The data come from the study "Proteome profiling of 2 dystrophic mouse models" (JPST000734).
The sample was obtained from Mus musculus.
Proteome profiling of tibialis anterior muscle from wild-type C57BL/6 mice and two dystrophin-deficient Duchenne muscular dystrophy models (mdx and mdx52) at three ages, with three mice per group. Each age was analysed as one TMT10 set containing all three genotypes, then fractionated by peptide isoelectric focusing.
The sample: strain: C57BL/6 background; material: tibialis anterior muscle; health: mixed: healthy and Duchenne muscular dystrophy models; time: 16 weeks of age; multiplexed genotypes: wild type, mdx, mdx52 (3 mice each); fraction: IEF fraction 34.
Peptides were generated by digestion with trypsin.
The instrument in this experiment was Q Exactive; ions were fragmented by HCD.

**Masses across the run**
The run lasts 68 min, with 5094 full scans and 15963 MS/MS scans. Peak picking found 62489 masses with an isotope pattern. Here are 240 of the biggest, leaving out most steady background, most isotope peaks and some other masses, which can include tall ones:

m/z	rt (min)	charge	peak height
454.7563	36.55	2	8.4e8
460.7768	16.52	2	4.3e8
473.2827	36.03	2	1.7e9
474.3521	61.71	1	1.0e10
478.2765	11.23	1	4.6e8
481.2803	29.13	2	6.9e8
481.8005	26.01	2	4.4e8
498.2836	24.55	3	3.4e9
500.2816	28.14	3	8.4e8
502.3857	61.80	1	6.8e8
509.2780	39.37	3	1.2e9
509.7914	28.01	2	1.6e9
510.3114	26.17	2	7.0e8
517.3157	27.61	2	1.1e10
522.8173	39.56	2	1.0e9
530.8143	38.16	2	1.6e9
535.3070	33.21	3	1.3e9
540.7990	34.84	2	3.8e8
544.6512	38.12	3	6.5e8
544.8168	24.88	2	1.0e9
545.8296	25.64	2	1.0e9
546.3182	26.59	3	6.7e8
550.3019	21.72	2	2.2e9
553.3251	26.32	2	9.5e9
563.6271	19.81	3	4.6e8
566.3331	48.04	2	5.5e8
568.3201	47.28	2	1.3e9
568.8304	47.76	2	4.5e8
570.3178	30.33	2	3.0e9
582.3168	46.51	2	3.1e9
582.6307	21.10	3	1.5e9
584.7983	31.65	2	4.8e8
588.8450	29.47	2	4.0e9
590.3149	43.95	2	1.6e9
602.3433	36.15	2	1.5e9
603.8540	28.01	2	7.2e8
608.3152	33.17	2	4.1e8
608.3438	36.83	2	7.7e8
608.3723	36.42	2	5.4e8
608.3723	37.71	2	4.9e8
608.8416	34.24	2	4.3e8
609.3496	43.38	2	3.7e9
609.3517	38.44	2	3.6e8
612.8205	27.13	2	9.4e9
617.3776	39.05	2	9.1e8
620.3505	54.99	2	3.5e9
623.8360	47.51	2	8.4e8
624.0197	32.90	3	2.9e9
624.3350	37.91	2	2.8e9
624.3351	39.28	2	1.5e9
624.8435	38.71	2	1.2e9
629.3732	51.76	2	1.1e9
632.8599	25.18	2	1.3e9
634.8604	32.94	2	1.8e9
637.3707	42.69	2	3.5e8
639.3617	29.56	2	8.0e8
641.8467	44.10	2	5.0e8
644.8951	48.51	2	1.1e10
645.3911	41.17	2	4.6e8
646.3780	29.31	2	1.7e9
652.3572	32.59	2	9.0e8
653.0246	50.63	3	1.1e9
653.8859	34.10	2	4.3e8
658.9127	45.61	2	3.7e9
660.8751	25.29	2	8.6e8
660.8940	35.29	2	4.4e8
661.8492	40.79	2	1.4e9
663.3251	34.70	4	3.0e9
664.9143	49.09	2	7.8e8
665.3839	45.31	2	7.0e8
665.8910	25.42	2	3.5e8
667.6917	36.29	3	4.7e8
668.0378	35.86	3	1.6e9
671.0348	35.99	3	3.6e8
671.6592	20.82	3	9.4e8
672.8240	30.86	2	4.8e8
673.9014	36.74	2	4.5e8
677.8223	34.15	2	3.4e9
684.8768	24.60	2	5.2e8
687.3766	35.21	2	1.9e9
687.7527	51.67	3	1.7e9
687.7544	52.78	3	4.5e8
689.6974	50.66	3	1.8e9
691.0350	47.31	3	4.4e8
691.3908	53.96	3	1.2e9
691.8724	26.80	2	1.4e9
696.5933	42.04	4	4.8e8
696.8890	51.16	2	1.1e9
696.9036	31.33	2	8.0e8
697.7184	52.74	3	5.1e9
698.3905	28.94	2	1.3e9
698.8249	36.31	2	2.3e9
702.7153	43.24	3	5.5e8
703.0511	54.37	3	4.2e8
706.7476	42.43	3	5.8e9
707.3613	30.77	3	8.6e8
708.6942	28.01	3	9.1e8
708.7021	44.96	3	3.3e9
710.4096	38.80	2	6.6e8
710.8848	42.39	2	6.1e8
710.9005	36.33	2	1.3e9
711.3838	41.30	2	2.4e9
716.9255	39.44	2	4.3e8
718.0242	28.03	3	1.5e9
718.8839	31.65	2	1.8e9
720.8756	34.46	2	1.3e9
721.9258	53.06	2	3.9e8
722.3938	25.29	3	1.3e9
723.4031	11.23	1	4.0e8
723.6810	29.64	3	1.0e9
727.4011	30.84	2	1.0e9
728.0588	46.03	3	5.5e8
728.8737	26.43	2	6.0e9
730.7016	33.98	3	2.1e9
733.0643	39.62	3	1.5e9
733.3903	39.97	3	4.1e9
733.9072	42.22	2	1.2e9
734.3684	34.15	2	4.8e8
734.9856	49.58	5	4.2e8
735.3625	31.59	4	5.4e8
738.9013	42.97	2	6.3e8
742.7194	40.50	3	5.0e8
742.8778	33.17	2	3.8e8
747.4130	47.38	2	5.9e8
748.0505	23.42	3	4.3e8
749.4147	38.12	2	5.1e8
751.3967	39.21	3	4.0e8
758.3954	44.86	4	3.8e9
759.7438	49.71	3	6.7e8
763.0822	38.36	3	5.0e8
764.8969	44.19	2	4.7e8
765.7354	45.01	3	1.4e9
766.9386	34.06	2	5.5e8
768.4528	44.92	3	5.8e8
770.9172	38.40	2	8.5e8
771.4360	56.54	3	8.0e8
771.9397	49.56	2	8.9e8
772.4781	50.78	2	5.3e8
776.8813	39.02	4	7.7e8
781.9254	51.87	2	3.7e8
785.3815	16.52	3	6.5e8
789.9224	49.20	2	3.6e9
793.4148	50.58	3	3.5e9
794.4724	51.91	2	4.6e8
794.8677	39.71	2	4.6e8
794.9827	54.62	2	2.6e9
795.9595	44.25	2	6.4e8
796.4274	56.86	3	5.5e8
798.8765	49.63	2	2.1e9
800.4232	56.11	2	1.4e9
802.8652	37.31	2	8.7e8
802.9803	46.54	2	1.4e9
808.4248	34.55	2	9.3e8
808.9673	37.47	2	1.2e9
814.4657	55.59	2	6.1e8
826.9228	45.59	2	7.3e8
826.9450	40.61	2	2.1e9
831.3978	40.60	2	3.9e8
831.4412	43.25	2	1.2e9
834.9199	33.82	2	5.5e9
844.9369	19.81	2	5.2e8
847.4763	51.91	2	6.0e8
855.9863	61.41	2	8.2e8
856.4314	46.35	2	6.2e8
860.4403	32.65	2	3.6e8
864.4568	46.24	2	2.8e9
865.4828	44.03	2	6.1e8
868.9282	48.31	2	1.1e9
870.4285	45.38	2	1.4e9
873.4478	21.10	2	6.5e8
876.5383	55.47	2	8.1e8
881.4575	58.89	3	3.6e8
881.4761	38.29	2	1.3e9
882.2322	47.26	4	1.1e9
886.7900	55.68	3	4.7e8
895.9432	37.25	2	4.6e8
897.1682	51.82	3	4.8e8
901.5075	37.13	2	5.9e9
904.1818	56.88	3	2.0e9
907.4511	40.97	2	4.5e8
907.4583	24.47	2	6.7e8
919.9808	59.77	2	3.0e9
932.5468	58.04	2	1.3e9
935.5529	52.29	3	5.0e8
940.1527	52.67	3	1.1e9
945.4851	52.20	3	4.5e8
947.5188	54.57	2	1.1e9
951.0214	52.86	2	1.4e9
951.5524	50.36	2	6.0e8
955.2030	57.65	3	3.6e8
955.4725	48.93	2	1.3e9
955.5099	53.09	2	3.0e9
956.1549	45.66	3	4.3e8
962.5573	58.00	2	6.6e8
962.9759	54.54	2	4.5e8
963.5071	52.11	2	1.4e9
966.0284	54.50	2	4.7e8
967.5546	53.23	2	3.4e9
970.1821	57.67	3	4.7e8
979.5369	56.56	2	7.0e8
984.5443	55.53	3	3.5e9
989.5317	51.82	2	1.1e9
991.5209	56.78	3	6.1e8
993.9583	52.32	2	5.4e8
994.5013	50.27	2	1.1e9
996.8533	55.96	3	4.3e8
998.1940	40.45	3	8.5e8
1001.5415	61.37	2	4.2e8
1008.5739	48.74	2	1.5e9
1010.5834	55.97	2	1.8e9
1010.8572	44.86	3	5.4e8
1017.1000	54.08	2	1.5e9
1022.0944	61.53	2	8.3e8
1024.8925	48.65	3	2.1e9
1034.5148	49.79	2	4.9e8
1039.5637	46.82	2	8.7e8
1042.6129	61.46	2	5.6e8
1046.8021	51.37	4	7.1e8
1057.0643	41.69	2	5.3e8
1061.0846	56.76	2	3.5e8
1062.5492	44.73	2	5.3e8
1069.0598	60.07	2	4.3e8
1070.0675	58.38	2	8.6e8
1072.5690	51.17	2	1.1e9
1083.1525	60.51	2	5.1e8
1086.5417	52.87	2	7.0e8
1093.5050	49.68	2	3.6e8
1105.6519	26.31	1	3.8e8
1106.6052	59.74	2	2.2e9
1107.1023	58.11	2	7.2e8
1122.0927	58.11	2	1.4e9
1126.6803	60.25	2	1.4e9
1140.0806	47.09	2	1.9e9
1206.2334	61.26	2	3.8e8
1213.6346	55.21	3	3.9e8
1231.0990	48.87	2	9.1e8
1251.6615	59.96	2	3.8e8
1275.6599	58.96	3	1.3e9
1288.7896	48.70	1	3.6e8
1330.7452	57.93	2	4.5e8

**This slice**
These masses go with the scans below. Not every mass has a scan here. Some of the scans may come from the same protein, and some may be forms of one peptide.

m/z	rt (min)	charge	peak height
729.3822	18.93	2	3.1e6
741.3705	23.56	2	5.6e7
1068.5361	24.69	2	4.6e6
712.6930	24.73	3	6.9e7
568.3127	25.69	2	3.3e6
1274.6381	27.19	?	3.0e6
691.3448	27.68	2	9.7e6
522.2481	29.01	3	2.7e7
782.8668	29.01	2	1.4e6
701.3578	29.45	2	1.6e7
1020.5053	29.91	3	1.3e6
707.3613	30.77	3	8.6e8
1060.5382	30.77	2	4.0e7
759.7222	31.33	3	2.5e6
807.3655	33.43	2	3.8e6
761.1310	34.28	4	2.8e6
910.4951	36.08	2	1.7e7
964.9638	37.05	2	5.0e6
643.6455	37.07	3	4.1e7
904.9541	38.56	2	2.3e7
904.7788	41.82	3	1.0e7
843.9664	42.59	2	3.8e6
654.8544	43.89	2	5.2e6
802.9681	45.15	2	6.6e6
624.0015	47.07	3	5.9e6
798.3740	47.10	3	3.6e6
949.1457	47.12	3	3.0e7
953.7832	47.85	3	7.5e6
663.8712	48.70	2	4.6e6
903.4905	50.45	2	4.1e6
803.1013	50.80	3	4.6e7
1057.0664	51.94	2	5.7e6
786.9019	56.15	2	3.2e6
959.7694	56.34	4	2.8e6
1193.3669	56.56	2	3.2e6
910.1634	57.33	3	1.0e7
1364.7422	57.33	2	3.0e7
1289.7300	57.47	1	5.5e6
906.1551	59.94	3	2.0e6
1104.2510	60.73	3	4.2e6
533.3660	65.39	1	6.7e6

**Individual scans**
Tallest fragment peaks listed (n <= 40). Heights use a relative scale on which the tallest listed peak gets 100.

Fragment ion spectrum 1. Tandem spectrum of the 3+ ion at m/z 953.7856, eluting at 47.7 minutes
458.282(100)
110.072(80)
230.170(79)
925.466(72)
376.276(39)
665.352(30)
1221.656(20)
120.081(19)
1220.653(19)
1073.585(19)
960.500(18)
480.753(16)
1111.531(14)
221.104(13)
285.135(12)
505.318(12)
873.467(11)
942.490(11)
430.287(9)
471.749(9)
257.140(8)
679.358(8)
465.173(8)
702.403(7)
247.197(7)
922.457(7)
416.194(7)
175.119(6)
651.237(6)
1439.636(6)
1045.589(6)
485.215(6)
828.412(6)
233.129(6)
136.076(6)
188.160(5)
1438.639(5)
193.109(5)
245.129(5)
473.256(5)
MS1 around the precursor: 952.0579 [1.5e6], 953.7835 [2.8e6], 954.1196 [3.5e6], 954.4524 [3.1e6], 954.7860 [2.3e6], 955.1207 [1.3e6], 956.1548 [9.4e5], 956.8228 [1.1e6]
Interpretation: (+229.16)-K(+100.02)PFGNSLFHM(+15.99)EDGEPYC(+57.02)EK(+229.16), 90%
Protein: LIM domain-binding protein 3 (Ldb3, Q9JKS4)
Ions assigned: 376.276 (y1); 505.318 (y2); 665.352 (y3); 828.412 (y4); 925.466 (y5); 1111.531 (y7); 458.282 (b1); 702.403 (b3); 873.467 (b5); 960.500 (b6); 480.753 (b6++); 1073.585 (b7); 1220.653 (b8); 679.358 (b9++); 1438.639 (y10-CH4SO); 942.490 (b6-H2O); 471.749 (b6-H2O++); 430.287 (a1); 1045.589 (a7); 245.129 (internal-PF); 257.140 (internal-FH-CO); 285.135 (internal-FH); 416.194 (internal-PFGN); 110.072 (imm(H)); 120.081 (imm(F)); 136.076 (imm(Y)); 230.170 (cleaved tag); 1221.656 (b8 M+1); 1439.636 (y10-CH4SO M+1)

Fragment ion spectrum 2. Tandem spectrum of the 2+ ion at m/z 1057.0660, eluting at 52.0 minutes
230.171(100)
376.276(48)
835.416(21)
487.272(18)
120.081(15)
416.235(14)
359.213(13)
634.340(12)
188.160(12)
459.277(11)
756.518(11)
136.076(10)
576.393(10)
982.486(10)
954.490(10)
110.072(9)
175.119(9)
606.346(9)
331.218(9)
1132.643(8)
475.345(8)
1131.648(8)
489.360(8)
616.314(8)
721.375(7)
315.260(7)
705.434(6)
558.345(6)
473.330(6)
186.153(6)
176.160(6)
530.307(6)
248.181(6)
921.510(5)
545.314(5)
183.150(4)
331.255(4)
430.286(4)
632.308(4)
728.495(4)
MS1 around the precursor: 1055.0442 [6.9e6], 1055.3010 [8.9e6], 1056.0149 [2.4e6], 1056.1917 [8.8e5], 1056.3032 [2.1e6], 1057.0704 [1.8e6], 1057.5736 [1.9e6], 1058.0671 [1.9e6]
Interpretation: (+229.16)-EGAFSNFPISEETVK(+229.16), 99%
Protein: Nucleolar RNA helicase 2 (Ddx21, Q9JIK5)
Ions assigned: 376.276 (y1); 475.345 (y2); 576.393 (y3); 705.434 (y4); 921.510 (y6); 1131.648 (y8); 359.213 (b1); 416.235 (b2); 487.272 (b3); 634.340 (b4); 721.375 (b5); 835.416 (b6); 982.486 (b7); 331.218 (a1); 459.277 (a3); 606.346 (a4); 954.490 (a7); 120.081 (imm(F)); 230.171 (cleaved tag); 1132.643 (y8 M+1)

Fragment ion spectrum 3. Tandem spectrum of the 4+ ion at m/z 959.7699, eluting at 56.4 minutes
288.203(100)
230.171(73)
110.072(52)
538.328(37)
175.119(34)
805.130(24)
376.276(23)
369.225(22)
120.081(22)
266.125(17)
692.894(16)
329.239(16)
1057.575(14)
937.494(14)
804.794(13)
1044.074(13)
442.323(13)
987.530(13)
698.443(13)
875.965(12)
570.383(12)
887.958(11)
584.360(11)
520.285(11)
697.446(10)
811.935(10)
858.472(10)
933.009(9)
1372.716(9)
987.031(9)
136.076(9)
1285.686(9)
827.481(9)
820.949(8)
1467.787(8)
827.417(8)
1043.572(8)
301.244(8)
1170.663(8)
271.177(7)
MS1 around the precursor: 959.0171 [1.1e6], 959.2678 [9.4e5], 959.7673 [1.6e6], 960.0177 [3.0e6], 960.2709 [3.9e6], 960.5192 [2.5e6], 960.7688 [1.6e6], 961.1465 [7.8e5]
Interpretation: (+229.16)-VLQQETEIDSIHQLVVGATENIK(+229.16)EGNEDIR, 99%
Protein: Syntaxin-18 (Stx18, Q8VDS8)
Ions assigned: 175.119 (y1); 288.203 (y2); 887.958 (y14++); 937.494 (y15++); 987.031 (y16++); 1043.572 (y17++); 329.239 (b1); 442.323 (b2); 570.383 (b3); 698.443 (b4); 827.481 (b5); 1057.575 (b7); 1170.663 (b8); 1285.686 (b9); 1372.716 (b10); 811.935 (b12++); 875.965 (b13++); 271.177 (y2-NH3); 1467.787 (b11-H2O); 301.244 (a1); 266.125 (internal-HQ); 110.072 (imm(H)); 230.171 (cleaved tag); 987.530 (y16++ M+1); 1044.074 (y17++ M+1)

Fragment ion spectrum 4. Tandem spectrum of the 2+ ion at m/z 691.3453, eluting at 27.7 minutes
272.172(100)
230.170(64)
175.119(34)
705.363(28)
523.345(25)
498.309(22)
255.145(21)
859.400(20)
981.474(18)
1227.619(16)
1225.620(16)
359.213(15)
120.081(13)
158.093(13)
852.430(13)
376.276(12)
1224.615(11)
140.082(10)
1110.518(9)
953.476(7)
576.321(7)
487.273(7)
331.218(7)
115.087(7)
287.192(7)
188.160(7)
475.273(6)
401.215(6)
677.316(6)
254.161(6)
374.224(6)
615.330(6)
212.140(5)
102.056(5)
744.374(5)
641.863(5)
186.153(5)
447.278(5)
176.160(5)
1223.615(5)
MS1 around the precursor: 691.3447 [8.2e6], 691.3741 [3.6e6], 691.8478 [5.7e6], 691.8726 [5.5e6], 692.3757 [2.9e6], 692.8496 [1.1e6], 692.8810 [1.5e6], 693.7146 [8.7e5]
Interpretation: (+229.16)-GSTTEFEEPR, 99%
Protein: Alpha-2-macroglobulin receptor-associated protein (Lrpap1, P55302)
Ions assigned: 175.119 (y1); 272.172 (y2); 401.215 (y3); 287.192 (b1); 374.224 (b2); 475.273 (b3); 576.321 (b4); 705.363 (b5); 852.430 (b6); 981.474 (b7); 1110.518 (b8); 158.093 (y1-NH3); 254.161 (y2-H2O); 255.145 (y2-NH3); 447.278 (a3); 953.476 (a7); 102.056 (imm(E)); 120.081 (imm(F)); 230.170 (cleaved tag)

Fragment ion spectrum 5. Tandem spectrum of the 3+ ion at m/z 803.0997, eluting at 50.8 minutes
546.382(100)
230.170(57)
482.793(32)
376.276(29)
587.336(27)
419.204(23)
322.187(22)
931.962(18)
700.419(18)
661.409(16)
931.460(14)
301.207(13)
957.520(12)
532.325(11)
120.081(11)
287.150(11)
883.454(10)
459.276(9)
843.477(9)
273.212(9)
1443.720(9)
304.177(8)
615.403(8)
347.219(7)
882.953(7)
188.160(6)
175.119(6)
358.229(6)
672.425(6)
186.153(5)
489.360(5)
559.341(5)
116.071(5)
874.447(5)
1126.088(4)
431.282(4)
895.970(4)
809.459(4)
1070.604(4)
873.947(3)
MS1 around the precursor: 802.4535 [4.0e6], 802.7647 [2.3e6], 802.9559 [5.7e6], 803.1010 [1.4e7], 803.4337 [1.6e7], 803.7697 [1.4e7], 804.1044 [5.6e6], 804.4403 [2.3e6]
Interpretation: unknown

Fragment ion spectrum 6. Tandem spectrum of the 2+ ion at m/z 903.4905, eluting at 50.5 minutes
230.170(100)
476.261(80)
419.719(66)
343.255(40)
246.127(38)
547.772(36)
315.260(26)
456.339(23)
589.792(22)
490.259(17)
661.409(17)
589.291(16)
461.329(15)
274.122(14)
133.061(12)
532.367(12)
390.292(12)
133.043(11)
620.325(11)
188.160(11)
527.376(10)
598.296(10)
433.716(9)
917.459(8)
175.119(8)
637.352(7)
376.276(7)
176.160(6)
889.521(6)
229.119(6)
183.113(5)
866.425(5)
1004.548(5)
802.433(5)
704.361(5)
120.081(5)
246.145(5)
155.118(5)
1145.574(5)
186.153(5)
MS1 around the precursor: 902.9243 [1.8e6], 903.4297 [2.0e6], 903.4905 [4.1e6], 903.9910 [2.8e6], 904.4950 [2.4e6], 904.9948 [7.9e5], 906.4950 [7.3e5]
Interpretation: no confident match

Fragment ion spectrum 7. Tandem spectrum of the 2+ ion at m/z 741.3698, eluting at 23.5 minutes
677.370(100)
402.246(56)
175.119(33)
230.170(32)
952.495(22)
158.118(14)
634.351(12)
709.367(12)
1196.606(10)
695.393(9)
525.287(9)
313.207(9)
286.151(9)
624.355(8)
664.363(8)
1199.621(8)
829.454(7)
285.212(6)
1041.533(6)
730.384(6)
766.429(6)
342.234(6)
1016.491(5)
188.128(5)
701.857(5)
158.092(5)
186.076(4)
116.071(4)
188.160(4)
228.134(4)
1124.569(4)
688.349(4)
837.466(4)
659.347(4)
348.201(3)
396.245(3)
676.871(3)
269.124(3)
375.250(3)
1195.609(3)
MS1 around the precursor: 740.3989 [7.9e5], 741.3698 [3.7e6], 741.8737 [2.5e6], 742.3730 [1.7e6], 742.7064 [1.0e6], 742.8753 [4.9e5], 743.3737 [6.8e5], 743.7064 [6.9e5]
Interpretation: (+229.16)-M(+15.99)M(+15.99)EVAAADVQR, 99%
Protein: Cytosolic non-specific dipeptidase (Cndp2, Q9D1A2)
Ions assigned: 175.119 (y1); 402.246 (y3); 659.347 (y6); 730.384 (y7); 829.454 (y8); 158.092 (y1-NH3); 286.151 (y2-NH3); 1041.533 (y10-CH4SO); 688.349 (b4-CH4SO); 1016.491 (b8-CH4SO); 709.367 (precursor-CH4SO++); 230.170 (cleaved tag)

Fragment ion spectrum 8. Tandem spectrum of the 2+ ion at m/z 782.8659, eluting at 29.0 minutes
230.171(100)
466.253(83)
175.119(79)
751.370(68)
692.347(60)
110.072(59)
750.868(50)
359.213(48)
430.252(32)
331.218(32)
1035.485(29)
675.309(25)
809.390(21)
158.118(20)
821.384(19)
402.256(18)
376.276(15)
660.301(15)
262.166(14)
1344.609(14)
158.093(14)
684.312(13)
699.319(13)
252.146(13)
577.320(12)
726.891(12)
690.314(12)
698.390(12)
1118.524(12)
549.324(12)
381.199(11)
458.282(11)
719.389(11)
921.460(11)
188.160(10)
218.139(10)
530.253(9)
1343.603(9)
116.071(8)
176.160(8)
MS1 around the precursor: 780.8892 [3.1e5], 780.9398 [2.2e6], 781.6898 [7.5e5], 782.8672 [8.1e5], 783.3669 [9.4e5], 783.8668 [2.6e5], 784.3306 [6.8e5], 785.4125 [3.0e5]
Interpretation: (+229.16)-EAFDEVDM(+15.99)AHR, 99%
Protein: ADP-ribosylhydrolase ARH3 (Adprs, Q8CG72)
Ions assigned: 175.119 (y1); 530.253 (y4); 359.213 (b1); 430.252 (b2); 577.320 (b3); 692.347 (b4); 821.384 (b5); 1035.485 (b7); 158.093 (y1-NH3); 466.253 (y4-CH4SO); 809.390 (y7-CH4SO); 1118.524 (b8-CH4SO); 331.218 (a1); 402.256 (a2); 549.324 (a3); 750.868 (precursor-CH4SO++); 110.072 (imm(H)); 230.171 (cleaved tag); 751.370 (precursor-CH4SO++ M+1)

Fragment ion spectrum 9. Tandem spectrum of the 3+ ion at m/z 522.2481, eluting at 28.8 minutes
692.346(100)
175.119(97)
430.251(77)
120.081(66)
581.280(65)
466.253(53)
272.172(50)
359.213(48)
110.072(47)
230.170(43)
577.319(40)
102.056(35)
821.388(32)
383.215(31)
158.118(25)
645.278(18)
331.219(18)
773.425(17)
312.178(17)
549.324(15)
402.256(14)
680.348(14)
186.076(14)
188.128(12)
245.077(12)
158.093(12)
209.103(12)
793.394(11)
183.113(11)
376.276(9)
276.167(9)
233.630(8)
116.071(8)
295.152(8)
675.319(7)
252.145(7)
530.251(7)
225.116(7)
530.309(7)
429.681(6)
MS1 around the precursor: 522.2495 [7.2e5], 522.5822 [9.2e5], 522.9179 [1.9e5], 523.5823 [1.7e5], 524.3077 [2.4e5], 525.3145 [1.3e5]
The same neutral mass as scan 8, at another charge and at about the same time. Recurring here: scan 8's b1, b2, b3, b4, b5, y1 and y4.
Interpretation: (+229.16)-EAFDEVDM(+15.99)AHR, 99%
Protein: ADP-ribosylhydrolase ARH3 (Adprs, Q8CG72)
Ions assigned: 175.119 (y1); 312.178 (y2); 383.215 (y3); 530.251 (y4); 645.278 (y5); 359.213 (b1); 430.251 (b2); 577.319 (b3); 692.346 (b4); 821.388 (b5); 158.093 (y1-NH3); 295.152 (y2-NH3); 466.253 (y4-CH4SO); 581.280 (y5-CH4SO); 680.348 (y6-CH4SO); 331.219 (a1); 402.256 (a2); 549.324 (a3); 793.394 (a5); 209.103 (internal-AH); 245.077 (internal-DE); 102.056 (imm(E)); 110.072 (imm(H)); 120.081 (imm(F)); 230.170 (cleaved tag)

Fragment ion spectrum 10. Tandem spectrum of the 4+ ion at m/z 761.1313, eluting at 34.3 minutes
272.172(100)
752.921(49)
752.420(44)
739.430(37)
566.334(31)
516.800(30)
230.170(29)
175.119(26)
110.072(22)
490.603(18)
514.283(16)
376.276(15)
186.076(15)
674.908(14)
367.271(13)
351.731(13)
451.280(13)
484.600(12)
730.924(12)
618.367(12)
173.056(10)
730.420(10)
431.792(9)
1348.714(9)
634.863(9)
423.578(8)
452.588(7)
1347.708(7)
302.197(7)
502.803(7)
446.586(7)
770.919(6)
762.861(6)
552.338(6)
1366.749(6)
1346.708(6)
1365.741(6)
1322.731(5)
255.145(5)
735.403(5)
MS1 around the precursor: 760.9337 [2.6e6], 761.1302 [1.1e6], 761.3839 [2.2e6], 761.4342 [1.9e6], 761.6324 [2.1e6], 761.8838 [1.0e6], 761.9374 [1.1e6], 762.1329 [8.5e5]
Interpretation: (+229.16)-K(+229.16)DAQMVHSNALNEDTQDELGDPR, 90%
Protein: Alpha-2-macroglobulin receptor-associated protein (Lrpap1, P55302)
Ions assigned: 175.119 (y1); 272.172 (y2); 351.731 (b2++); 451.280 (b4++); 516.800 (b5++); 566.334 (b6++); 634.863 (b7++); 423.578 (b7+++); 452.588 (b8+++); 735.403 (b9++); 490.603 (b9+++); 770.919 (b10++); 514.283 (b10+++); 255.145 (y2-NH3); 173.056 (internal-GD); 110.072 (imm(H)); 230.170 (cleaved tag)

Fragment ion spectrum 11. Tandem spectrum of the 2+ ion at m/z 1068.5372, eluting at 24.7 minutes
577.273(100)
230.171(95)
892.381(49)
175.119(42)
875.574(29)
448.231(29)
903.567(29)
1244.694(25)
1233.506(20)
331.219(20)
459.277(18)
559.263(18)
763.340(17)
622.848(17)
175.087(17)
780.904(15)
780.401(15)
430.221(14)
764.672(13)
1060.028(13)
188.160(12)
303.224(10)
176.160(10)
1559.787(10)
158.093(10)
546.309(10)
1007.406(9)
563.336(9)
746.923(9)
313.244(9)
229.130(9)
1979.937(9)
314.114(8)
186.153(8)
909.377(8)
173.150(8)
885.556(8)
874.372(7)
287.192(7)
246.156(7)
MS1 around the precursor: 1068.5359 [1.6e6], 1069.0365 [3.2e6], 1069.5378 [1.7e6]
Interpretation: (+229.16)-TQSK(+229.16)PEDEADEW(+15.99)AR, 90%
Protein: LIM domain-binding protein 3 (Ldb3, Q9JKS4)
Ions assigned: 175.119 (y1); 246.156 (y2); 448.231 (y3); 577.273 (y4); 763.340 (y6); 892.381 (y7); 1007.406 (y8); 1233.506 (y10); 331.219 (b1); 459.277 (b2); 546.309 (b3); 903.567 (b4); 1244.694 (b7); 622.848 (b7++); 1559.787 (b10); 780.401 (b10++); 158.093 (y1-NH3); 229.130 (y2-NH3); 430.221 (y3-H2O); 559.263 (y4-H2O); 874.372 (y7-H2O); 885.556 (b4-H2O); 303.224 (a1); 875.574 (a4); 1060.028 (precursor-NH3++); 230.171 (cleaved tag); 780.904 (b10++ M+1)

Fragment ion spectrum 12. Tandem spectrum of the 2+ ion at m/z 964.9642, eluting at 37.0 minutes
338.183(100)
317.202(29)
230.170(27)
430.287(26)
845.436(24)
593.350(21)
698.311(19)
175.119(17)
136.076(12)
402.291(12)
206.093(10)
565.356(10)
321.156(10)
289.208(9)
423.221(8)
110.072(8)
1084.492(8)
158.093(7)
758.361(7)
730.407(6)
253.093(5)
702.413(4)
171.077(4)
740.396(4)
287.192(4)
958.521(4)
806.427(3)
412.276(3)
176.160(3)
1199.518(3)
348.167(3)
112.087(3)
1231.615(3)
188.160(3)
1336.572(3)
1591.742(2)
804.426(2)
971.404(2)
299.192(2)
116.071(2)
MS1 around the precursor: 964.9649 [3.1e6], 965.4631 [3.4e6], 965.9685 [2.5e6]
Interpretation: (+229.16)-SLYHDITGDTSGDYR, 99%
Protein: Annexin A11 (Anxa11, P97384)
Ions assigned: 175.119 (y1); 338.183 (y2); 698.311 (y6); 971.404 (y9); 1084.492 (y10); 1199.518 (y11); 1336.572 (y12); 317.202 (b1); 430.287 (b2); 593.350 (b3); 730.407 (b4); 845.436 (b5); 958.521 (b6); 1231.615 (b9); 1591.742 (b13); 158.093 (y1-NH3); 321.156 (y2-NH3); 412.276 (b2-H2O); 289.208 (a1); 402.291 (a2); 565.356 (a3); 702.413 (a4); 253.093 (internal-HD); 110.072 (imm(H)); 112.087 (imm(R-NH3)); 136.076 (imm(Y)); 230.170 (cleaved tag)

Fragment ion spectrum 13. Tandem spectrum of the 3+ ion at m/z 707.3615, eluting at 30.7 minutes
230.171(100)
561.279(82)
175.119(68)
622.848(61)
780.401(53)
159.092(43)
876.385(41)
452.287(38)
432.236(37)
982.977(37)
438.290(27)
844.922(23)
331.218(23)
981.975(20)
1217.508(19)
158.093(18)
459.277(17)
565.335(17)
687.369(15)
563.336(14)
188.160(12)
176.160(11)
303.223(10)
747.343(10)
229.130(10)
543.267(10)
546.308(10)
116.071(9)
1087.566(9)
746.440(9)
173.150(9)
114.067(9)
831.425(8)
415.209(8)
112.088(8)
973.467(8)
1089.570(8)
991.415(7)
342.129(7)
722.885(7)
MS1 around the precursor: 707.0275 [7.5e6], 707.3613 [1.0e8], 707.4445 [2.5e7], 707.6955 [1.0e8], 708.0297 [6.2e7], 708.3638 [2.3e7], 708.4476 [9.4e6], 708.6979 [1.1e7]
Compared with scan 11, this peptide measures about 16.00 Da lighter. The peaks in common include scan 11's b1, b2, b3, b7++, b10++ and y1. Moved by the same mass: scan 11's y3 to 432.236, y4 to 561.279, y6 to 747.343, y7 to 876.385, y8 to 991.415.
Interpretation: (+229.16)-TQSK(+229.16)PEDEADEWAR, 99%
Protein: LIM domain-binding protein 3 (Ldb3, Q9JKS4)
Ions assigned: 175.119 (y1); 432.236 (y3); 561.279 (y4); 747.343 (y6); 876.385 (y7); 991.415 (y8); 1217.508 (y10); 331.218 (b1); 459.277 (b2); 546.308 (b3); 452.287 (b4++); 565.335 (b6++); 622.848 (b7++); 687.369 (b8++); 722.885 (b9++); 780.401 (b10++); 844.922 (b11++); 158.093 (y1-NH3); 229.130 (y2-NH3); 415.209 (y3-NH3); 543.267 (y4-H2O); 303.223 (a1); 342.129 (internal-PED); 112.088 (imm(R-NH3)); 159.092 (imm(W)); 230.171 (cleaved tag)

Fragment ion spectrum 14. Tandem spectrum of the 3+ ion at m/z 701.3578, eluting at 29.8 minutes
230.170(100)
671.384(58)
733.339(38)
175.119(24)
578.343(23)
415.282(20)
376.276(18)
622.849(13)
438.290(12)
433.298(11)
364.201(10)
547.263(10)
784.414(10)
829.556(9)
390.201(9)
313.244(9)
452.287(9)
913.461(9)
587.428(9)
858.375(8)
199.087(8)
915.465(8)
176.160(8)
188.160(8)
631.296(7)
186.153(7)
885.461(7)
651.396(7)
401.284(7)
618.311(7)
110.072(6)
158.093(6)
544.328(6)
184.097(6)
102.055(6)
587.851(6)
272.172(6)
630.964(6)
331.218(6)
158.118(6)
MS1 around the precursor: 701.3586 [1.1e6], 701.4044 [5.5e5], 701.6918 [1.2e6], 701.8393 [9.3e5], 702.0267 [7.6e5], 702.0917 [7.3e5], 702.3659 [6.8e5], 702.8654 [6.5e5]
Interpretation: (+229.16)-TQSK(+229.16)PEDEAD(-18.01)EWAR, 30%
Protein: LIM domain-binding protein 3 (Ldb3, Q9JKS4), if the peptide is right
Ions assigned: 175.119 (y1); 858.375 (y7); 331.218 (b1); 452.287 (b4++); 622.849 (b7++); 158.093 (y1-NH3); 102.055 (imm(E)); 230.170 (cleaved tag)

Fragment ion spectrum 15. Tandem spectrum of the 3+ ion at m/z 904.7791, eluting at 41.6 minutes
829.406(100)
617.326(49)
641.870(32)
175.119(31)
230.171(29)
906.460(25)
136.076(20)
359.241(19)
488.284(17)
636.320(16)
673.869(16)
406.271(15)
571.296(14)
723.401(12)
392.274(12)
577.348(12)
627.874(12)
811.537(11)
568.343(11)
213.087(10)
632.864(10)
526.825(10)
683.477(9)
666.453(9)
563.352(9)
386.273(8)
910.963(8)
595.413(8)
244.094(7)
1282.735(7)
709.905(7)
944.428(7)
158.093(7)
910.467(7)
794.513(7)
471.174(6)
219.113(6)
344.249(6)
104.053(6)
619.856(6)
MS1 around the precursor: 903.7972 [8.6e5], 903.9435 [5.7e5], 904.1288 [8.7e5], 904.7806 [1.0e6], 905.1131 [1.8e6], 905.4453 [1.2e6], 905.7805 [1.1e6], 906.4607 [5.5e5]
Interpretation: (+229.16)-RILAQM(+15.99)TGTEYMQDPDEEALR, 85% or (+229.16)-RILAQMTGTEYM(+15.99)QDPDEEALR, 15%
The doubt is over which residue is modified.
Protein: LIM domain-binding protein 3 (Ldb3, Q9JKS4)
Ions assigned (best match): 175.119 (y1); 359.241 (y3); 488.284 (y4); 617.326 (y5); 829.406 (y7); 944.428 (y8); 386.273 (b1); 683.477 (b4); 811.537 (b5); 406.271 (b5++); 673.869 (b10++); 158.093 (y1-NH3); 595.413 (b3-NH3); 666.453 (b4-NH3); 794.513 (b5-NH3); 1282.735 (b10-CH4SO); 213.087 (internal-DP); 244.094 (internal-QD); 471.174 (internal-PDEE); 104.053 (imm(M)); 136.076 (imm(Y)); 230.171 (cleaved tag)

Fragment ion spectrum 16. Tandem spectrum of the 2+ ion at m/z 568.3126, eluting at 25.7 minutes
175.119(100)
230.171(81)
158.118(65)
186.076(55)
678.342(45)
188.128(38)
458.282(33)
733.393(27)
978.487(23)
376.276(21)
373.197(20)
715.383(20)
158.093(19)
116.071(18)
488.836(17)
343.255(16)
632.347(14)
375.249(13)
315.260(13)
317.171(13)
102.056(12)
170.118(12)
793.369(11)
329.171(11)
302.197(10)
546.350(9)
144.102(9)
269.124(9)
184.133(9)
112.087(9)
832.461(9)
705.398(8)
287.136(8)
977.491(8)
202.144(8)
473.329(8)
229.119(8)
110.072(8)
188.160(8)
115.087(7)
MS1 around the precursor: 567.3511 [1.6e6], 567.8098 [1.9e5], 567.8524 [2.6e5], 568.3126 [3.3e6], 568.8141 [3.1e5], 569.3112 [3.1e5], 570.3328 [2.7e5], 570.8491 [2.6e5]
Interpretation: (+229.16)-IDSSTVER, 99%
Protein: Ataxin-1 (Atxn1, P54254)
Ions assigned: 175.119 (y1); 678.342 (y6); 793.369 (y7); 343.255 (b1); 458.282 (b2); 632.347 (b4); 733.393 (b5); 832.461 (b6); 158.093 (y1-NH3); 287.136 (y2-NH3); 715.383 (b5-H2O); 315.260 (a1); 705.398 (a5); 102.056 (imm(E)); 112.087 (imm(R-NH3)); 230.171 (cleaved tag)

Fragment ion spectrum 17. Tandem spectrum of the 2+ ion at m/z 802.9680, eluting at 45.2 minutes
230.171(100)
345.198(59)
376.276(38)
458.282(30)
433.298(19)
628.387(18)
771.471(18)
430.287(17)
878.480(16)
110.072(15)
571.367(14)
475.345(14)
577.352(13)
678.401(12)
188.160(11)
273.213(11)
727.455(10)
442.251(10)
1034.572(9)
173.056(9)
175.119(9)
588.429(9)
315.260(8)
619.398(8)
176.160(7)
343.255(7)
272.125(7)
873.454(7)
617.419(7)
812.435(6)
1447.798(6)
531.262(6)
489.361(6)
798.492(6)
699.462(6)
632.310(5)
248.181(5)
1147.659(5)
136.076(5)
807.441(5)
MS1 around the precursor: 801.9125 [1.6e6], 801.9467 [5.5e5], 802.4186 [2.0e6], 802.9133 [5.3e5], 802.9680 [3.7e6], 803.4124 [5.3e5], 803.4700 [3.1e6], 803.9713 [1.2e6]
Interpretation: (+229.16)-DIIGVAETGSGK(+229.16), 99%
Protein: Probable ATP-dependent RNA helicase DDX23 (Ddx23, D3Z0M9)
Ions assigned: 376.276 (y1); 433.298 (y2); 577.352 (y4); 678.401 (y5); 807.441 (y6); 878.480 (y7); 1034.572 (y9); 1147.659 (y10); 345.198 (b1); 458.282 (b2); 571.367 (b3); 628.387 (b4); 727.455 (b5); 798.492 (b6); 430.287 (a2); 699.462 (a5); 230.171 (cleaved tag)

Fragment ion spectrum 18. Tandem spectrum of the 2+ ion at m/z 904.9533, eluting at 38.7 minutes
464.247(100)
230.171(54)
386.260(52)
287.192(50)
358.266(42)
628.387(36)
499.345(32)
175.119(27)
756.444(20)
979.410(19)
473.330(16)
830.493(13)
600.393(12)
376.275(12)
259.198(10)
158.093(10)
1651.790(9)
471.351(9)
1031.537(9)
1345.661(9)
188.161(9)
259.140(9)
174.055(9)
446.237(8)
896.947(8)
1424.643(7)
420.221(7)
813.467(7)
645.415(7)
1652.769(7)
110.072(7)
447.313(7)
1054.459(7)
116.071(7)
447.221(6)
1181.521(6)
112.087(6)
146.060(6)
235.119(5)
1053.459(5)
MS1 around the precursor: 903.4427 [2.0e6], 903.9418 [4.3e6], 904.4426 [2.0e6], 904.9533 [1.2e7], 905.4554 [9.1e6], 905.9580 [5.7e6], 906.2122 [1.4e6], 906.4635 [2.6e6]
Interpretation: (+229.16)-GVLEQGW(+31.99)QADSTTR, 90%
Protein: COP9 signalosome complex subunit 8 (Cops8, Q8VBV7)
Ions assigned: 175.119 (y1); 464.247 (y4); 1053.459 (y9); 1181.521 (y10); 287.192 (b1); 386.260 (b2); 499.345 (b3); 628.387 (b4); 756.444 (b5); 813.467 (b6); 1031.537 (b7); 1345.661 (b10); 158.093 (y1-NH3); 259.140 (y2-NH3); 446.237 (y4-H2O); 447.221 (y4-NH3); 979.410 (y8-NH3); 259.198 (a1); 358.266 (a2); 471.351 (a3); 600.393 (a4); 112.087 (imm(R-NH3)); 230.171 (cleaved tag); 1054.459 (y9 M+1)

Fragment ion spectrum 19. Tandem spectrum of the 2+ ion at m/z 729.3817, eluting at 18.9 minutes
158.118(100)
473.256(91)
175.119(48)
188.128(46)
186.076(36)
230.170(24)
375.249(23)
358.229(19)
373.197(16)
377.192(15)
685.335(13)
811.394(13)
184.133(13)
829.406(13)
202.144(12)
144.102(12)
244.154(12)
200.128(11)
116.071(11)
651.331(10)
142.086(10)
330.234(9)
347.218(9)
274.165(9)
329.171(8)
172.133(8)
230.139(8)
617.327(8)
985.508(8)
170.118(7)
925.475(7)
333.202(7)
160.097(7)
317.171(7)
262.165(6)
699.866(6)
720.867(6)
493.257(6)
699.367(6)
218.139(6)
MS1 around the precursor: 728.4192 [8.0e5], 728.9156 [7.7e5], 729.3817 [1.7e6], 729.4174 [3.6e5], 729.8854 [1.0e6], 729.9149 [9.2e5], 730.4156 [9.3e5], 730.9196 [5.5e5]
Interpretation: (+229.16)-QDPDEEALRR, 55%
Protein: LIM domain-binding protein 3 (Ldb3, Q9JKS4), if the peptide is right
Ions assigned: 175.119 (y1); 985.508 (y8); 493.257 (y8++); 358.229 (b1); 473.256 (b2); 685.335 (b4); 330.234 (a1); 720.867 (precursor-NH3++); 230.170 (cleaved tag)

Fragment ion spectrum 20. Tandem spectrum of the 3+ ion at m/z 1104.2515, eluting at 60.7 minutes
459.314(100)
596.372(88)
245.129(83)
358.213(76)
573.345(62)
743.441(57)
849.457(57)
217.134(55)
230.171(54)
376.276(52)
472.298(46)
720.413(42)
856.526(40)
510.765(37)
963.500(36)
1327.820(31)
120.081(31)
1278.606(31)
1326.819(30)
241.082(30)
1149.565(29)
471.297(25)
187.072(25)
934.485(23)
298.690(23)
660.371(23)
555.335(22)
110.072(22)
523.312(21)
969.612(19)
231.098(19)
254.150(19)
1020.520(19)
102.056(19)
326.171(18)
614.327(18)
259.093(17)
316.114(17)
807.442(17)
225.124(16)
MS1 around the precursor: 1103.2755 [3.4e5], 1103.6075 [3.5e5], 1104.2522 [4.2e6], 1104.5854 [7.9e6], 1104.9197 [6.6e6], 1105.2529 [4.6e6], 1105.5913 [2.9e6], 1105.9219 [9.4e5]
Interpretation: (+229.16)-EITFENGEELTEEGLPFLILFHM(+15.99)K(+229.16), 99%
Protein: Endoplasmic reticulum resident protein 44 (Erp44, Q9D1Q6)
Ions assigned: 376.276 (y1); 523.312 (y2); 660.371 (y3); 807.442 (y4); 472.298 (b2); 573.345 (b3); 720.413 (b4); 849.457 (b5); 963.500 (b6); 1020.520 (b7); 1149.565 (b8); 1278.606 (b9); 459.314 (y2-CH4SO); 596.372 (y3-CH4SO); 743.441 (y4-CH4SO); 856.526 (y5-CH4SO); 969.612 (y6-CH4SO); 1326.819 (y9-CH4SO); 555.335 (b3-H2O); 316.114 (internal-GEE); 358.213 (internal-LPF); 471.297 (internal-LPFL); 102.056 (imm(E)); 110.072 (imm(H)); 120.081 (imm(F)); 230.171 (cleaved tag); 1327.820 (y9-CH4SO M+1)

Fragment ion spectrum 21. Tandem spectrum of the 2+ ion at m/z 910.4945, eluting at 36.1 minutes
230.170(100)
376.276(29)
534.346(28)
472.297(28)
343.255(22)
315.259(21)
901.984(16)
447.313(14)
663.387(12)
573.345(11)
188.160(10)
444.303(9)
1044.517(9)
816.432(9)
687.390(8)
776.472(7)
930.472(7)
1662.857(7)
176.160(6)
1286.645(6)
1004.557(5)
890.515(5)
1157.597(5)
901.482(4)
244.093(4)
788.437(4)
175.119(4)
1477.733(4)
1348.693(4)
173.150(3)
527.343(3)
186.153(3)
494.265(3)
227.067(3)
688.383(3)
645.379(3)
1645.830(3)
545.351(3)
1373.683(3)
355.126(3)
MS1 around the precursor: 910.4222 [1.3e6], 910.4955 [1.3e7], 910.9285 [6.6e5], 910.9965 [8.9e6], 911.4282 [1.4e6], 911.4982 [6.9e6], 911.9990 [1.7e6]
Interpretation: (+229.16)-IETNENNLESAK(+229.16), 99%
Protein: Cytoskeleton-associated protein 4 (Ckap4, Q8BMK4)
Ions assigned: 376.276 (y1); 447.313 (y2); 534.346 (y3); 663.387 (y4); 776.472 (y5); 890.515 (y6); 1004.557 (y7); 1348.693 (y10); 1477.733 (y11); 343.255 (b1); 472.297 (b2); 573.345 (b3); 687.390 (b4); 816.432 (b5); 930.472 (b6); 1044.517 (b7); 1157.597 (b8); 1286.645 (b9); 1373.683 (b10); 645.379 (y4-H2O); 494.265 (y7-NH3++); 315.259 (a1); 444.303 (a2); 545.351 (a3); 788.437 (a5); 901.482 (precursor-H2O++); 901.984 (precursor-NH3++); 244.093 (internal-NE); 230.170 (cleaved tag)

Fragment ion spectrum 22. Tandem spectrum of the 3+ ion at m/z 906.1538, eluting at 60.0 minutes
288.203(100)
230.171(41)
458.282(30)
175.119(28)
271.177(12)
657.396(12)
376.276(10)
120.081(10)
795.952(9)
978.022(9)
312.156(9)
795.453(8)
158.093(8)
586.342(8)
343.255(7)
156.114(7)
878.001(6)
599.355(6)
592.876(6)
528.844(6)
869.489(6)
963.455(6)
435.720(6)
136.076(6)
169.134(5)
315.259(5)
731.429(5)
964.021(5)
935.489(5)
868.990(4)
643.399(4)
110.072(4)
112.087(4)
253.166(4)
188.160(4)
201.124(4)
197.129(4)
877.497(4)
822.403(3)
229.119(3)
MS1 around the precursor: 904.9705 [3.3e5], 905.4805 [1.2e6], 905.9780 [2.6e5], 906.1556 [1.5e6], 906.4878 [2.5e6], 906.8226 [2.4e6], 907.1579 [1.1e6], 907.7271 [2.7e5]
Interpretation: (+229.16)-LDQLK(+229.16)QEFEFW(+31.99)YPVDLR, 90%
Protein: Leucine--tRNA ligase, cytoplasmic (Lars1, Q8BMJ2)
Ions assigned: 175.119 (y1); 288.203 (y2); 599.355 (y5); 343.255 (b1); 458.282 (b2); 586.342 (b3); 528.844 (b5++); 592.876 (b6++); 657.396 (b7++); 795.453 (b9++); 868.990 (b10++); 978.022 (b11++); 158.093 (y1-NH3); 271.177 (y2-NH3); 963.455 (y7-NH3); 315.259 (a1); 169.134 (internal-PV-CO); 197.129 (internal-PV); 201.124 (internal-DL-CO); 229.119 (internal-DL); 312.156 (internal-PVD); 112.087 (imm(R-NH3)); 120.081 (imm(F)); 136.076 (imm(Y)); 230.171 (cleaved tag); 795.952 (b9++ M+1); 869.489 (b10++ M+1)

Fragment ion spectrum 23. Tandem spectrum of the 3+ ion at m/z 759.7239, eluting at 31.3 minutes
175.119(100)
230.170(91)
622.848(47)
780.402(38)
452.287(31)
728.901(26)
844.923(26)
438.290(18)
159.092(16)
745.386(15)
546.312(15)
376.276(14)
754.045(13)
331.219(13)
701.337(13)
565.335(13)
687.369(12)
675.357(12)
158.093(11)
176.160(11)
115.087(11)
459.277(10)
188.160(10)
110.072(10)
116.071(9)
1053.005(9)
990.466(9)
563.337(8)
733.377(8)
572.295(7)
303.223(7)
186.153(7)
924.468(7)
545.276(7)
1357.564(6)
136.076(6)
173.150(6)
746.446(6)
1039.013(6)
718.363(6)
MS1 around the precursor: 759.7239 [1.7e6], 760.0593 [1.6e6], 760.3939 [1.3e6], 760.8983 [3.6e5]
Compared with scan 13, this peptide measures about 157.09 Da heavier. Shared peaks include scan 13's b3, b4++, b6++, b7++, b8++, b10++, b11++ and y1. Moved by the same mass: that scan's y4 to 718.363 (y5 here).
Interpretation: (+229.16)-TQSK(+229.16)PEDEADEWAR(+0.98)R, 90%
Protein: LIM domain-binding protein 3 (Ldb3, Q9JKS4)
Ions assigned: 175.119 (y1); 718.363 (y5); 331.219 (b1); 459.277 (b2); 546.312 (b3); 452.287 (b4++); 565.335 (b6++); 622.848 (b7++); 687.369 (b8++); 780.402 (b10++); 844.923 (b11++); 158.093 (y1-NH3); 572.295 (y4-NH3); 701.337 (y5-NH3); 1357.564 (y11-NH3); 303.223 (a1); 754.045 (precursor-NH3+++); 159.092 (imm(W)); 230.170 (cleaved tag)

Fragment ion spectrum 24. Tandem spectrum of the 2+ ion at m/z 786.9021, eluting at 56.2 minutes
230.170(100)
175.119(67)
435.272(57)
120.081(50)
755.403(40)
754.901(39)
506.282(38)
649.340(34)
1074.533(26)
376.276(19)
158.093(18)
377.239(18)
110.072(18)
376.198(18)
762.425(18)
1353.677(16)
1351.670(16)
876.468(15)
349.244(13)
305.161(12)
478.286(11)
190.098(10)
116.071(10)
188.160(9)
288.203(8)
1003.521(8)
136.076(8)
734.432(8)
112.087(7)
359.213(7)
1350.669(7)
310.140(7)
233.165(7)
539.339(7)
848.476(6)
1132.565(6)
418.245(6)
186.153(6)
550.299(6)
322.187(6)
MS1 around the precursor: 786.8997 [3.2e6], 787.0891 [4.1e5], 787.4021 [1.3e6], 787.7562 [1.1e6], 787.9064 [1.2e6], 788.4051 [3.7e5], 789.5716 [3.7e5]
Interpretation: (+229.16)-FEE(+14.02)LNM(+15.99)DLFR, 90%
Protein: Endoplasmic reticulum chaperone BiP (Hspa5, P20029)
Ions assigned: 175.119 (y1); 322.187 (y2); 435.272 (y3); 550.299 (y4); 377.239 (b1); 506.282 (b2); 649.340 (b3); 762.425 (b4); 876.468 (b5); 158.093 (y1-NH3); 305.161 (y2-NH3); 418.245 (y3-NH3); 1003.521 (y8-CH4SO); 1132.565 (y9-CH4SO); 1074.533 (b7-CH4SO); 349.244 (a1); 478.286 (a2); 734.432 (a4); 848.476 (a5); 754.901 (precursor-CH4SO++); 112.087 (imm(R-NH3)); 120.081 (imm(F)); 230.170 (cleaved tag); 755.403 (precursor-CH4SO++ M+1)

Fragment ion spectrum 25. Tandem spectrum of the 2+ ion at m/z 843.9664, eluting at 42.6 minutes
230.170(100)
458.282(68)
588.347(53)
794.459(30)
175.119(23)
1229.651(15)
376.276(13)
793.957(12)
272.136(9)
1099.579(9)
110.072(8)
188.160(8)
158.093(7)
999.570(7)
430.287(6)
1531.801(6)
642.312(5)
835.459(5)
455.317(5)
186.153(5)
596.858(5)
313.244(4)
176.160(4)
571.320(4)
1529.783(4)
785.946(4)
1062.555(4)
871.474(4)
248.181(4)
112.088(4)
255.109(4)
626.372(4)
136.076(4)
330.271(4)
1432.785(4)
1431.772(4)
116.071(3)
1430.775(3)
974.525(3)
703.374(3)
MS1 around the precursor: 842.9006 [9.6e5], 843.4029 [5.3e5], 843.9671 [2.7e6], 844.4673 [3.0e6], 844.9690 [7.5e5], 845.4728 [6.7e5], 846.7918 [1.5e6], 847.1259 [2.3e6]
Interpretation: (+229.16)-K(+100.02)PASGTLDVSLNR, 90%
Protein: COP9 signalosome complex subunit 8 (Cops8, Q8VBV7)
Ions assigned: 175.119 (y1); 588.347 (y5); 703.374 (y6); 974.525 (y9); 1229.651 (y12); 458.282 (b1); 626.372 (b3); 871.474 (b6); 1099.579 (b8); 158.093 (y1-NH3); 272.136 (y2-NH3); 571.320 (y5-NH3); 430.287 (a1); 835.459 (precursor-NH3++); 112.088 (imm(R-NH3)); 230.170 (cleaved tag)

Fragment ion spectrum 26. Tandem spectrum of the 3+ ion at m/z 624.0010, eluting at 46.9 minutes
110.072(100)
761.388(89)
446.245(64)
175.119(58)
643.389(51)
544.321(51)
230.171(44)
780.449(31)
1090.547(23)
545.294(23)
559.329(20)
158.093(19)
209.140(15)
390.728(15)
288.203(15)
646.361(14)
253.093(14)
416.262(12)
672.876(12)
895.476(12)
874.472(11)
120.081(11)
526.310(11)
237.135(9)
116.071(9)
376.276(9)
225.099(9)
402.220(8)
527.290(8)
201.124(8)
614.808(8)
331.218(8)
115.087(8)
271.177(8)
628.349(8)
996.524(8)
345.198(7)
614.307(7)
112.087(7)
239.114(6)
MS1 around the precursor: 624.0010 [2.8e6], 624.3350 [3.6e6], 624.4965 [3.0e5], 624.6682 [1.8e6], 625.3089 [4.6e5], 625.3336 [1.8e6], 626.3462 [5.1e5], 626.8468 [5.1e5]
Interpretation: (+229.16)-TDLSDLTDHVQQLR, 99%
Protein: C-type lectin domain family 10 member A (Clec10a, P49300)
Ions assigned: 175.119 (y1); 288.203 (y2); 416.262 (y3); 544.321 (y4); 643.389 (y5); 780.449 (y6); 390.728 (y6++); 895.476 (y7); 996.524 (y8); 331.218 (b1); 446.245 (b2); 559.329 (b3); 646.361 (b4); 761.388 (b5); 874.472 (b6); 1090.547 (b8); 614.307 (b9++); 158.093 (y1-NH3); 271.177 (y2-NH3); 526.310 (y4-H2O); 527.290 (y4-NH3); 628.349 (b4-H2O); 201.124 (internal-LS); 209.140 (internal-HV-CO); 225.099 (internal-DH-CO); 237.135 (internal-HV); 253.093 (internal-DH); 110.072 (imm(H)); 112.087 (imm(R-NH3)); 230.171 (cleaved tag); 614.808 (b9++ M+1)

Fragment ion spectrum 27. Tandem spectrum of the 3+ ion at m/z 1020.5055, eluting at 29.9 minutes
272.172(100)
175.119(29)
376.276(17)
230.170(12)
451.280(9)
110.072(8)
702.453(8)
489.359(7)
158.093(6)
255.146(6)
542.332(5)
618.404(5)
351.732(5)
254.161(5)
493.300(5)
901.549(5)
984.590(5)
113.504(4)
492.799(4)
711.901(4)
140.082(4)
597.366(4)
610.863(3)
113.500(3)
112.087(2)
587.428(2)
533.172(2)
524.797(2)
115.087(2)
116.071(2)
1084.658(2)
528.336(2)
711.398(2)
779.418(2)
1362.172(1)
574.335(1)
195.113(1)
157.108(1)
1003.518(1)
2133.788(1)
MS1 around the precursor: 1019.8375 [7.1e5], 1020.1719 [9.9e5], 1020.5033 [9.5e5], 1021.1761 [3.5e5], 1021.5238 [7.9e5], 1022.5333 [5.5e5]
Interpretation: (+229.16)-K(+229.16)DAQM(+15.99)VHSNALNEDTQDELGDPR at M+2, 80% or (+229.16)-K(+229.16)DAQM(+15.99)VHSN(+0.98)ALNEDTQDELGDPR at M+1, 10%
The 1 Da shift has two readings: isotope or deamidation.
Protein: Alpha-2-macroglobulin receptor-associated protein (Lrpap1, P55302)
Ions assigned (best match): 175.119 (y1); 272.172 (y2); 587.428 (b1); 702.453 (b2); 351.732 (b2++); 901.549 (b4); 451.280 (b4++); 524.797 (b5++); 574.335 (b6++); 157.108 (y1-H2O); 158.093 (y1-NH3); 254.161 (y2-H2O); 255.146 (y2-NH3); 984.590 (b5-CH4SO); 110.072 (imm(H)); 112.087 (imm(R-NH3)); 230.170 (cleaved tag)

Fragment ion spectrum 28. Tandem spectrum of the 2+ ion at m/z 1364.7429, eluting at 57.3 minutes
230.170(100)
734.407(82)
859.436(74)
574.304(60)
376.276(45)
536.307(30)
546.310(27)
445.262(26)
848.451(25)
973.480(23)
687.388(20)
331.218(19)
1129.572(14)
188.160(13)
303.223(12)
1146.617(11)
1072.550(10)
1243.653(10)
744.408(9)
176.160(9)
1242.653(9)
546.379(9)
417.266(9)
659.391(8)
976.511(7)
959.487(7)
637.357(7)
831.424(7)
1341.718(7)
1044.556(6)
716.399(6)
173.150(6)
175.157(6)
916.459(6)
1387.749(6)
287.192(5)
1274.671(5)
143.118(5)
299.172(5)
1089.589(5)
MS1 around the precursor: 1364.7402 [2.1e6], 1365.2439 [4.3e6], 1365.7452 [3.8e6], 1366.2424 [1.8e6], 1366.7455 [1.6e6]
Interpretation: (+229.16)-TNELGDGGVGLVLQGLQNPTC(+57.02)K(+229.16), 99%
Protein: Ribonuclease inhibitor (Rnh1, Q91VI7)
Ions assigned: 376.276 (y1); 536.307 (y2); 637.357 (y3); 734.407 (y4); 848.451 (y5); 976.511 (y6); 1089.589 (y7); 1146.617 (y8); 1274.671 (y9); 1387.749 (y10); 331.218 (b1); 445.262 (b2); 574.304 (b3); 687.388 (b4); 744.408 (b5); 859.436 (b6); 916.459 (b7); 973.480 (b8); 1072.550 (b9); 1129.572 (b10); 1242.653 (b11); 1341.718 (b12); 716.399 (y4-H2O); 831.424 (y5-NH3); 959.487 (y6-NH3); 303.223 (a1); 417.266 (a2); 546.310 (a3); 659.391 (a4); 1044.556 (a9); 299.172 (internal-LQG); 230.170 (cleaved tag); 1243.653 (b11 M+1)

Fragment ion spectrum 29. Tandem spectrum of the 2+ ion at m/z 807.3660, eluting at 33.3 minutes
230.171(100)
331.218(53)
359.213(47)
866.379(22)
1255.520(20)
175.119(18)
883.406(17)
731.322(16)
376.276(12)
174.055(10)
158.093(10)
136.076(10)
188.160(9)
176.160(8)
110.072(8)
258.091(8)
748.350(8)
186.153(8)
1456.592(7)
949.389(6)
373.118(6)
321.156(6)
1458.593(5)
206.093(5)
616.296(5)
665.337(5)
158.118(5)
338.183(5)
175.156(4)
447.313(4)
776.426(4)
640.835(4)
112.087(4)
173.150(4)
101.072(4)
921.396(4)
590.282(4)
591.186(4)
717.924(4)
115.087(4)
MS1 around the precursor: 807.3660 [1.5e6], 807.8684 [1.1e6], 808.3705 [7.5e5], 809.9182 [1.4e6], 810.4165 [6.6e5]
Interpretation: (+229.16)-EPC(+57.02)DW(+31.99)AQQYR, 90%
Protein: Transmembrane protein 143 (Tmem143, Q8VD26)
Ions assigned: 175.119 (y1); 338.183 (y2); 665.337 (y5); 883.406 (y6); 1255.520 (y9); 359.213 (b1); 616.296 (b3); 731.322 (b4); 949.389 (b5); 158.093 (y1-NH3); 321.156 (y2-NH3); 866.379 (y6-NH3); 331.218 (a1); 921.396 (a5); 258.091 (internal-PC(+57.02)); 373.118 (internal-PC(+57.02)D); 591.186 (internal-PC(+57.02)DW(+31.99)); 101.072 (imm(Q)); 112.087 (imm(R-NH3)); 136.076 (imm(Y)); 230.171 (cleaved tag)

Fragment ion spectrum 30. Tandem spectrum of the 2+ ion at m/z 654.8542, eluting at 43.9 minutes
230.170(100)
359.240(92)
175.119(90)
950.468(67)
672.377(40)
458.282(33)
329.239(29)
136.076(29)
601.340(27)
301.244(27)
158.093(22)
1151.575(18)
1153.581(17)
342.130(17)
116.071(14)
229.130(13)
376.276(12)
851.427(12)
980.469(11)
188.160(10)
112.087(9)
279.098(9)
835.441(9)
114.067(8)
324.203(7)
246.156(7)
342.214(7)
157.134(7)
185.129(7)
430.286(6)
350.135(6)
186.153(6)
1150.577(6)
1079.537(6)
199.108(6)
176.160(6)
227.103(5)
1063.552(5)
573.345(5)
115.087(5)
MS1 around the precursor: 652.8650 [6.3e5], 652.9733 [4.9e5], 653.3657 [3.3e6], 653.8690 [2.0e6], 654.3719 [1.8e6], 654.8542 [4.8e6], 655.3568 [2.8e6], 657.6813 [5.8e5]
Interpretation: (+229.16)-VEE(+14.02)AYDLAR, 90%
Protein: Proteasome subunit beta type-5 (Psmb5, O55234)
Ions assigned: 175.119 (y1); 246.156 (y2); 359.240 (y3); 851.427 (y7); 980.469 (y8); 329.239 (b1); 458.282 (b2); 601.340 (b3); 672.377 (b4); 835.441 (b5); 950.468 (b6); 1063.552 (b7); 158.093 (y1-NH3); 229.130 (y2-NH3); 342.214 (y3-NH3); 301.244 (a1); 430.286 (a2); 573.345 (a3); 157.134 (internal-LA-CO); 185.129 (internal-LA); 279.098 (internal-YD); 350.135 (internal-AYD); 112.087 (imm(R-NH3)); 136.076 (imm(Y)); 230.170 (cleaved tag)

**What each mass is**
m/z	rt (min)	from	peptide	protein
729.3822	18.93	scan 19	(+229.16)-QDPDEEALRR (uncertain)	Ldb3, if the peptide is right
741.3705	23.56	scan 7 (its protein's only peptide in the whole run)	(+229.16)-M(+15.99)M(+15.99)EVAAADVQR	Cndp2 (rests on one peptide)
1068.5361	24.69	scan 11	(+229.16)-TQSK(+229.16)PEDEADEW(+15.99)AR	Ldb3
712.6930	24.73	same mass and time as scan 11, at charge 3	(+229.16)-TQSK(+229.16)PEDEADEW(+15.99)AR	Ldb3
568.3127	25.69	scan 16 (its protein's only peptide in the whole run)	(+229.16)-IDSSTVER	Atxn1 (rests on one peptide)
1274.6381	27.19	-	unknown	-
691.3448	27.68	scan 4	(+229.16)-GSTTEFEEPR	Lrpap1
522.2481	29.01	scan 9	(+229.16)-EAFDEVDM(+15.99)AHR	Adprs
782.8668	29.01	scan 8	(+229.16)-EAFDEVDM(+15.99)AHR	Adprs
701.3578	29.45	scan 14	(+229.16)-TQSK(+229.16)PEDEAD(-18.01)EWAR (only a guess)	Ldb3, if the peptide is right
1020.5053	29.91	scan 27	(+229.16)-K(+229.16)DAQM(+15.99)VHSNALNEDTQDELGDPR at M+2 (uncertain)	Lrpap1
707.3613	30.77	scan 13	(+229.16)-TQSK(+229.16)PEDEADEWAR	Ldb3
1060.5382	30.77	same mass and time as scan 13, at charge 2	(+229.16)-TQSK(+229.16)PEDEADEWAR	Ldb3
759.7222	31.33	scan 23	(+229.16)-TQSK(+229.16)PEDEADEWAR(+0.98)R	Ldb3
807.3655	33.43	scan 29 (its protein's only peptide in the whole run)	(+229.16)-EPC(+57.02)DW(+31.99)AQQYR	Tmem143 (rests on one peptide)
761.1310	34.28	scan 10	(+229.16)-K(+229.16)DAQMVHSNALNEDTQDELGDPR	Lrpap1
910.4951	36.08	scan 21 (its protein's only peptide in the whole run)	(+229.16)-IETNENNLESAK(+229.16)	Ckap4 (rests on one peptide)
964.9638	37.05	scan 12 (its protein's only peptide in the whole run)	(+229.16)-SLYHDITGDTSGDYR	Anxa11 (rests on one peptide)
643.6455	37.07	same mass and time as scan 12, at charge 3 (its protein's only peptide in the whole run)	(+229.16)-SLYHDITGDTSGDYR	Anxa11 (rests on one peptide)
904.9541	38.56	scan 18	(+229.16)-GVLEQGW(+31.99)QADSTTR	Cops8
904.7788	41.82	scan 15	(+229.16)-RILAQM(+15.99)TGTEYMQDPDEEALR (site uncertain)	Ldb3
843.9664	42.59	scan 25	(+229.16)-K(+100.02)PASGTLDVSLNR	Cops8
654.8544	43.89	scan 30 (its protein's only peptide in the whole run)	(+229.16)-VEE(+14.02)AYDLAR	Psmb5 (rests on one peptide)
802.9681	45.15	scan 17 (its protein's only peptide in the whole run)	(+229.16)-DIIGVAETGSGK(+229.16)	Ddx23 (rests on one peptide)
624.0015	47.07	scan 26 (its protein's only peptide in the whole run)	(+229.16)-TDLSDLTDHVQQLR	Clec10a (rests on one peptide)
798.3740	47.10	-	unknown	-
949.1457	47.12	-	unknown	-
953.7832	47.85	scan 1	(+229.16)-K(+100.02)PFGNSLFHM(+15.99)EDGEPYC(+57.02)EK(+229.16)	Ldb3
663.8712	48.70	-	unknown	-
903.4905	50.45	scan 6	unknown	-
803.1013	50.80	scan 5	unknown	-
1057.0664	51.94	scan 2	(+229.16)-EGAFSNFPISEETVK(+229.16)	Ddx21
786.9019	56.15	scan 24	(+229.16)-FEE(+14.02)LNM(+15.99)DLFR	Hspa5
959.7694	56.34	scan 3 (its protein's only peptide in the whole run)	(+229.16)-VLQQETEIDSIHQLVVGATENIK(+229.16)EGNEDIR	Stx18 (rests on one peptide)
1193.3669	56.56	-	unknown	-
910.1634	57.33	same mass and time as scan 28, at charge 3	(+229.16)-TNELGDGGVGLVLQGLQNPTC(+57.02)K(+229.16)	Rnh1
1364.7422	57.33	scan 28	(+229.16)-TNELGDGGVGLVLQGLQNPTC(+57.02)K(+229.16)	Rnh1
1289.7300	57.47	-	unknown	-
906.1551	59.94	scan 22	(+229.16)-LDQLK(+229.16)QEFEFW(+31.99)YPVDLR	Lars1
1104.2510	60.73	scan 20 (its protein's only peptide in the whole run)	(+229.16)-EITFENGEELTEEGLPFLILFHM(+15.99)K(+229.16)	Erp44 (rests on one peptide)
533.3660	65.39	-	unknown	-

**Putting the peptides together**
- Scans 1, 11, 13, 15 and 23: 4 peptides of LIM domain-binding protein 3 (Ldb3, Q9JKS4). These scans cover residues 249-263, 273-293 and 637-655 of its 723 residues. Scans 14 and 19 may belong here too.
- Scans 4, 10 and 27: 2 peptides of Alpha-2-macroglobulin receptor-associated protein (Lrpap1, P55302). These scans cover residues 131-153 and 250-259 of its 360 residues.
- Scans 18 and 25: 2 peptides of COP9 signalosome complex subunit 8 (Cops8, Q8VBV7). These scans cover residues 147-160 and 166-178 of its 209 residues.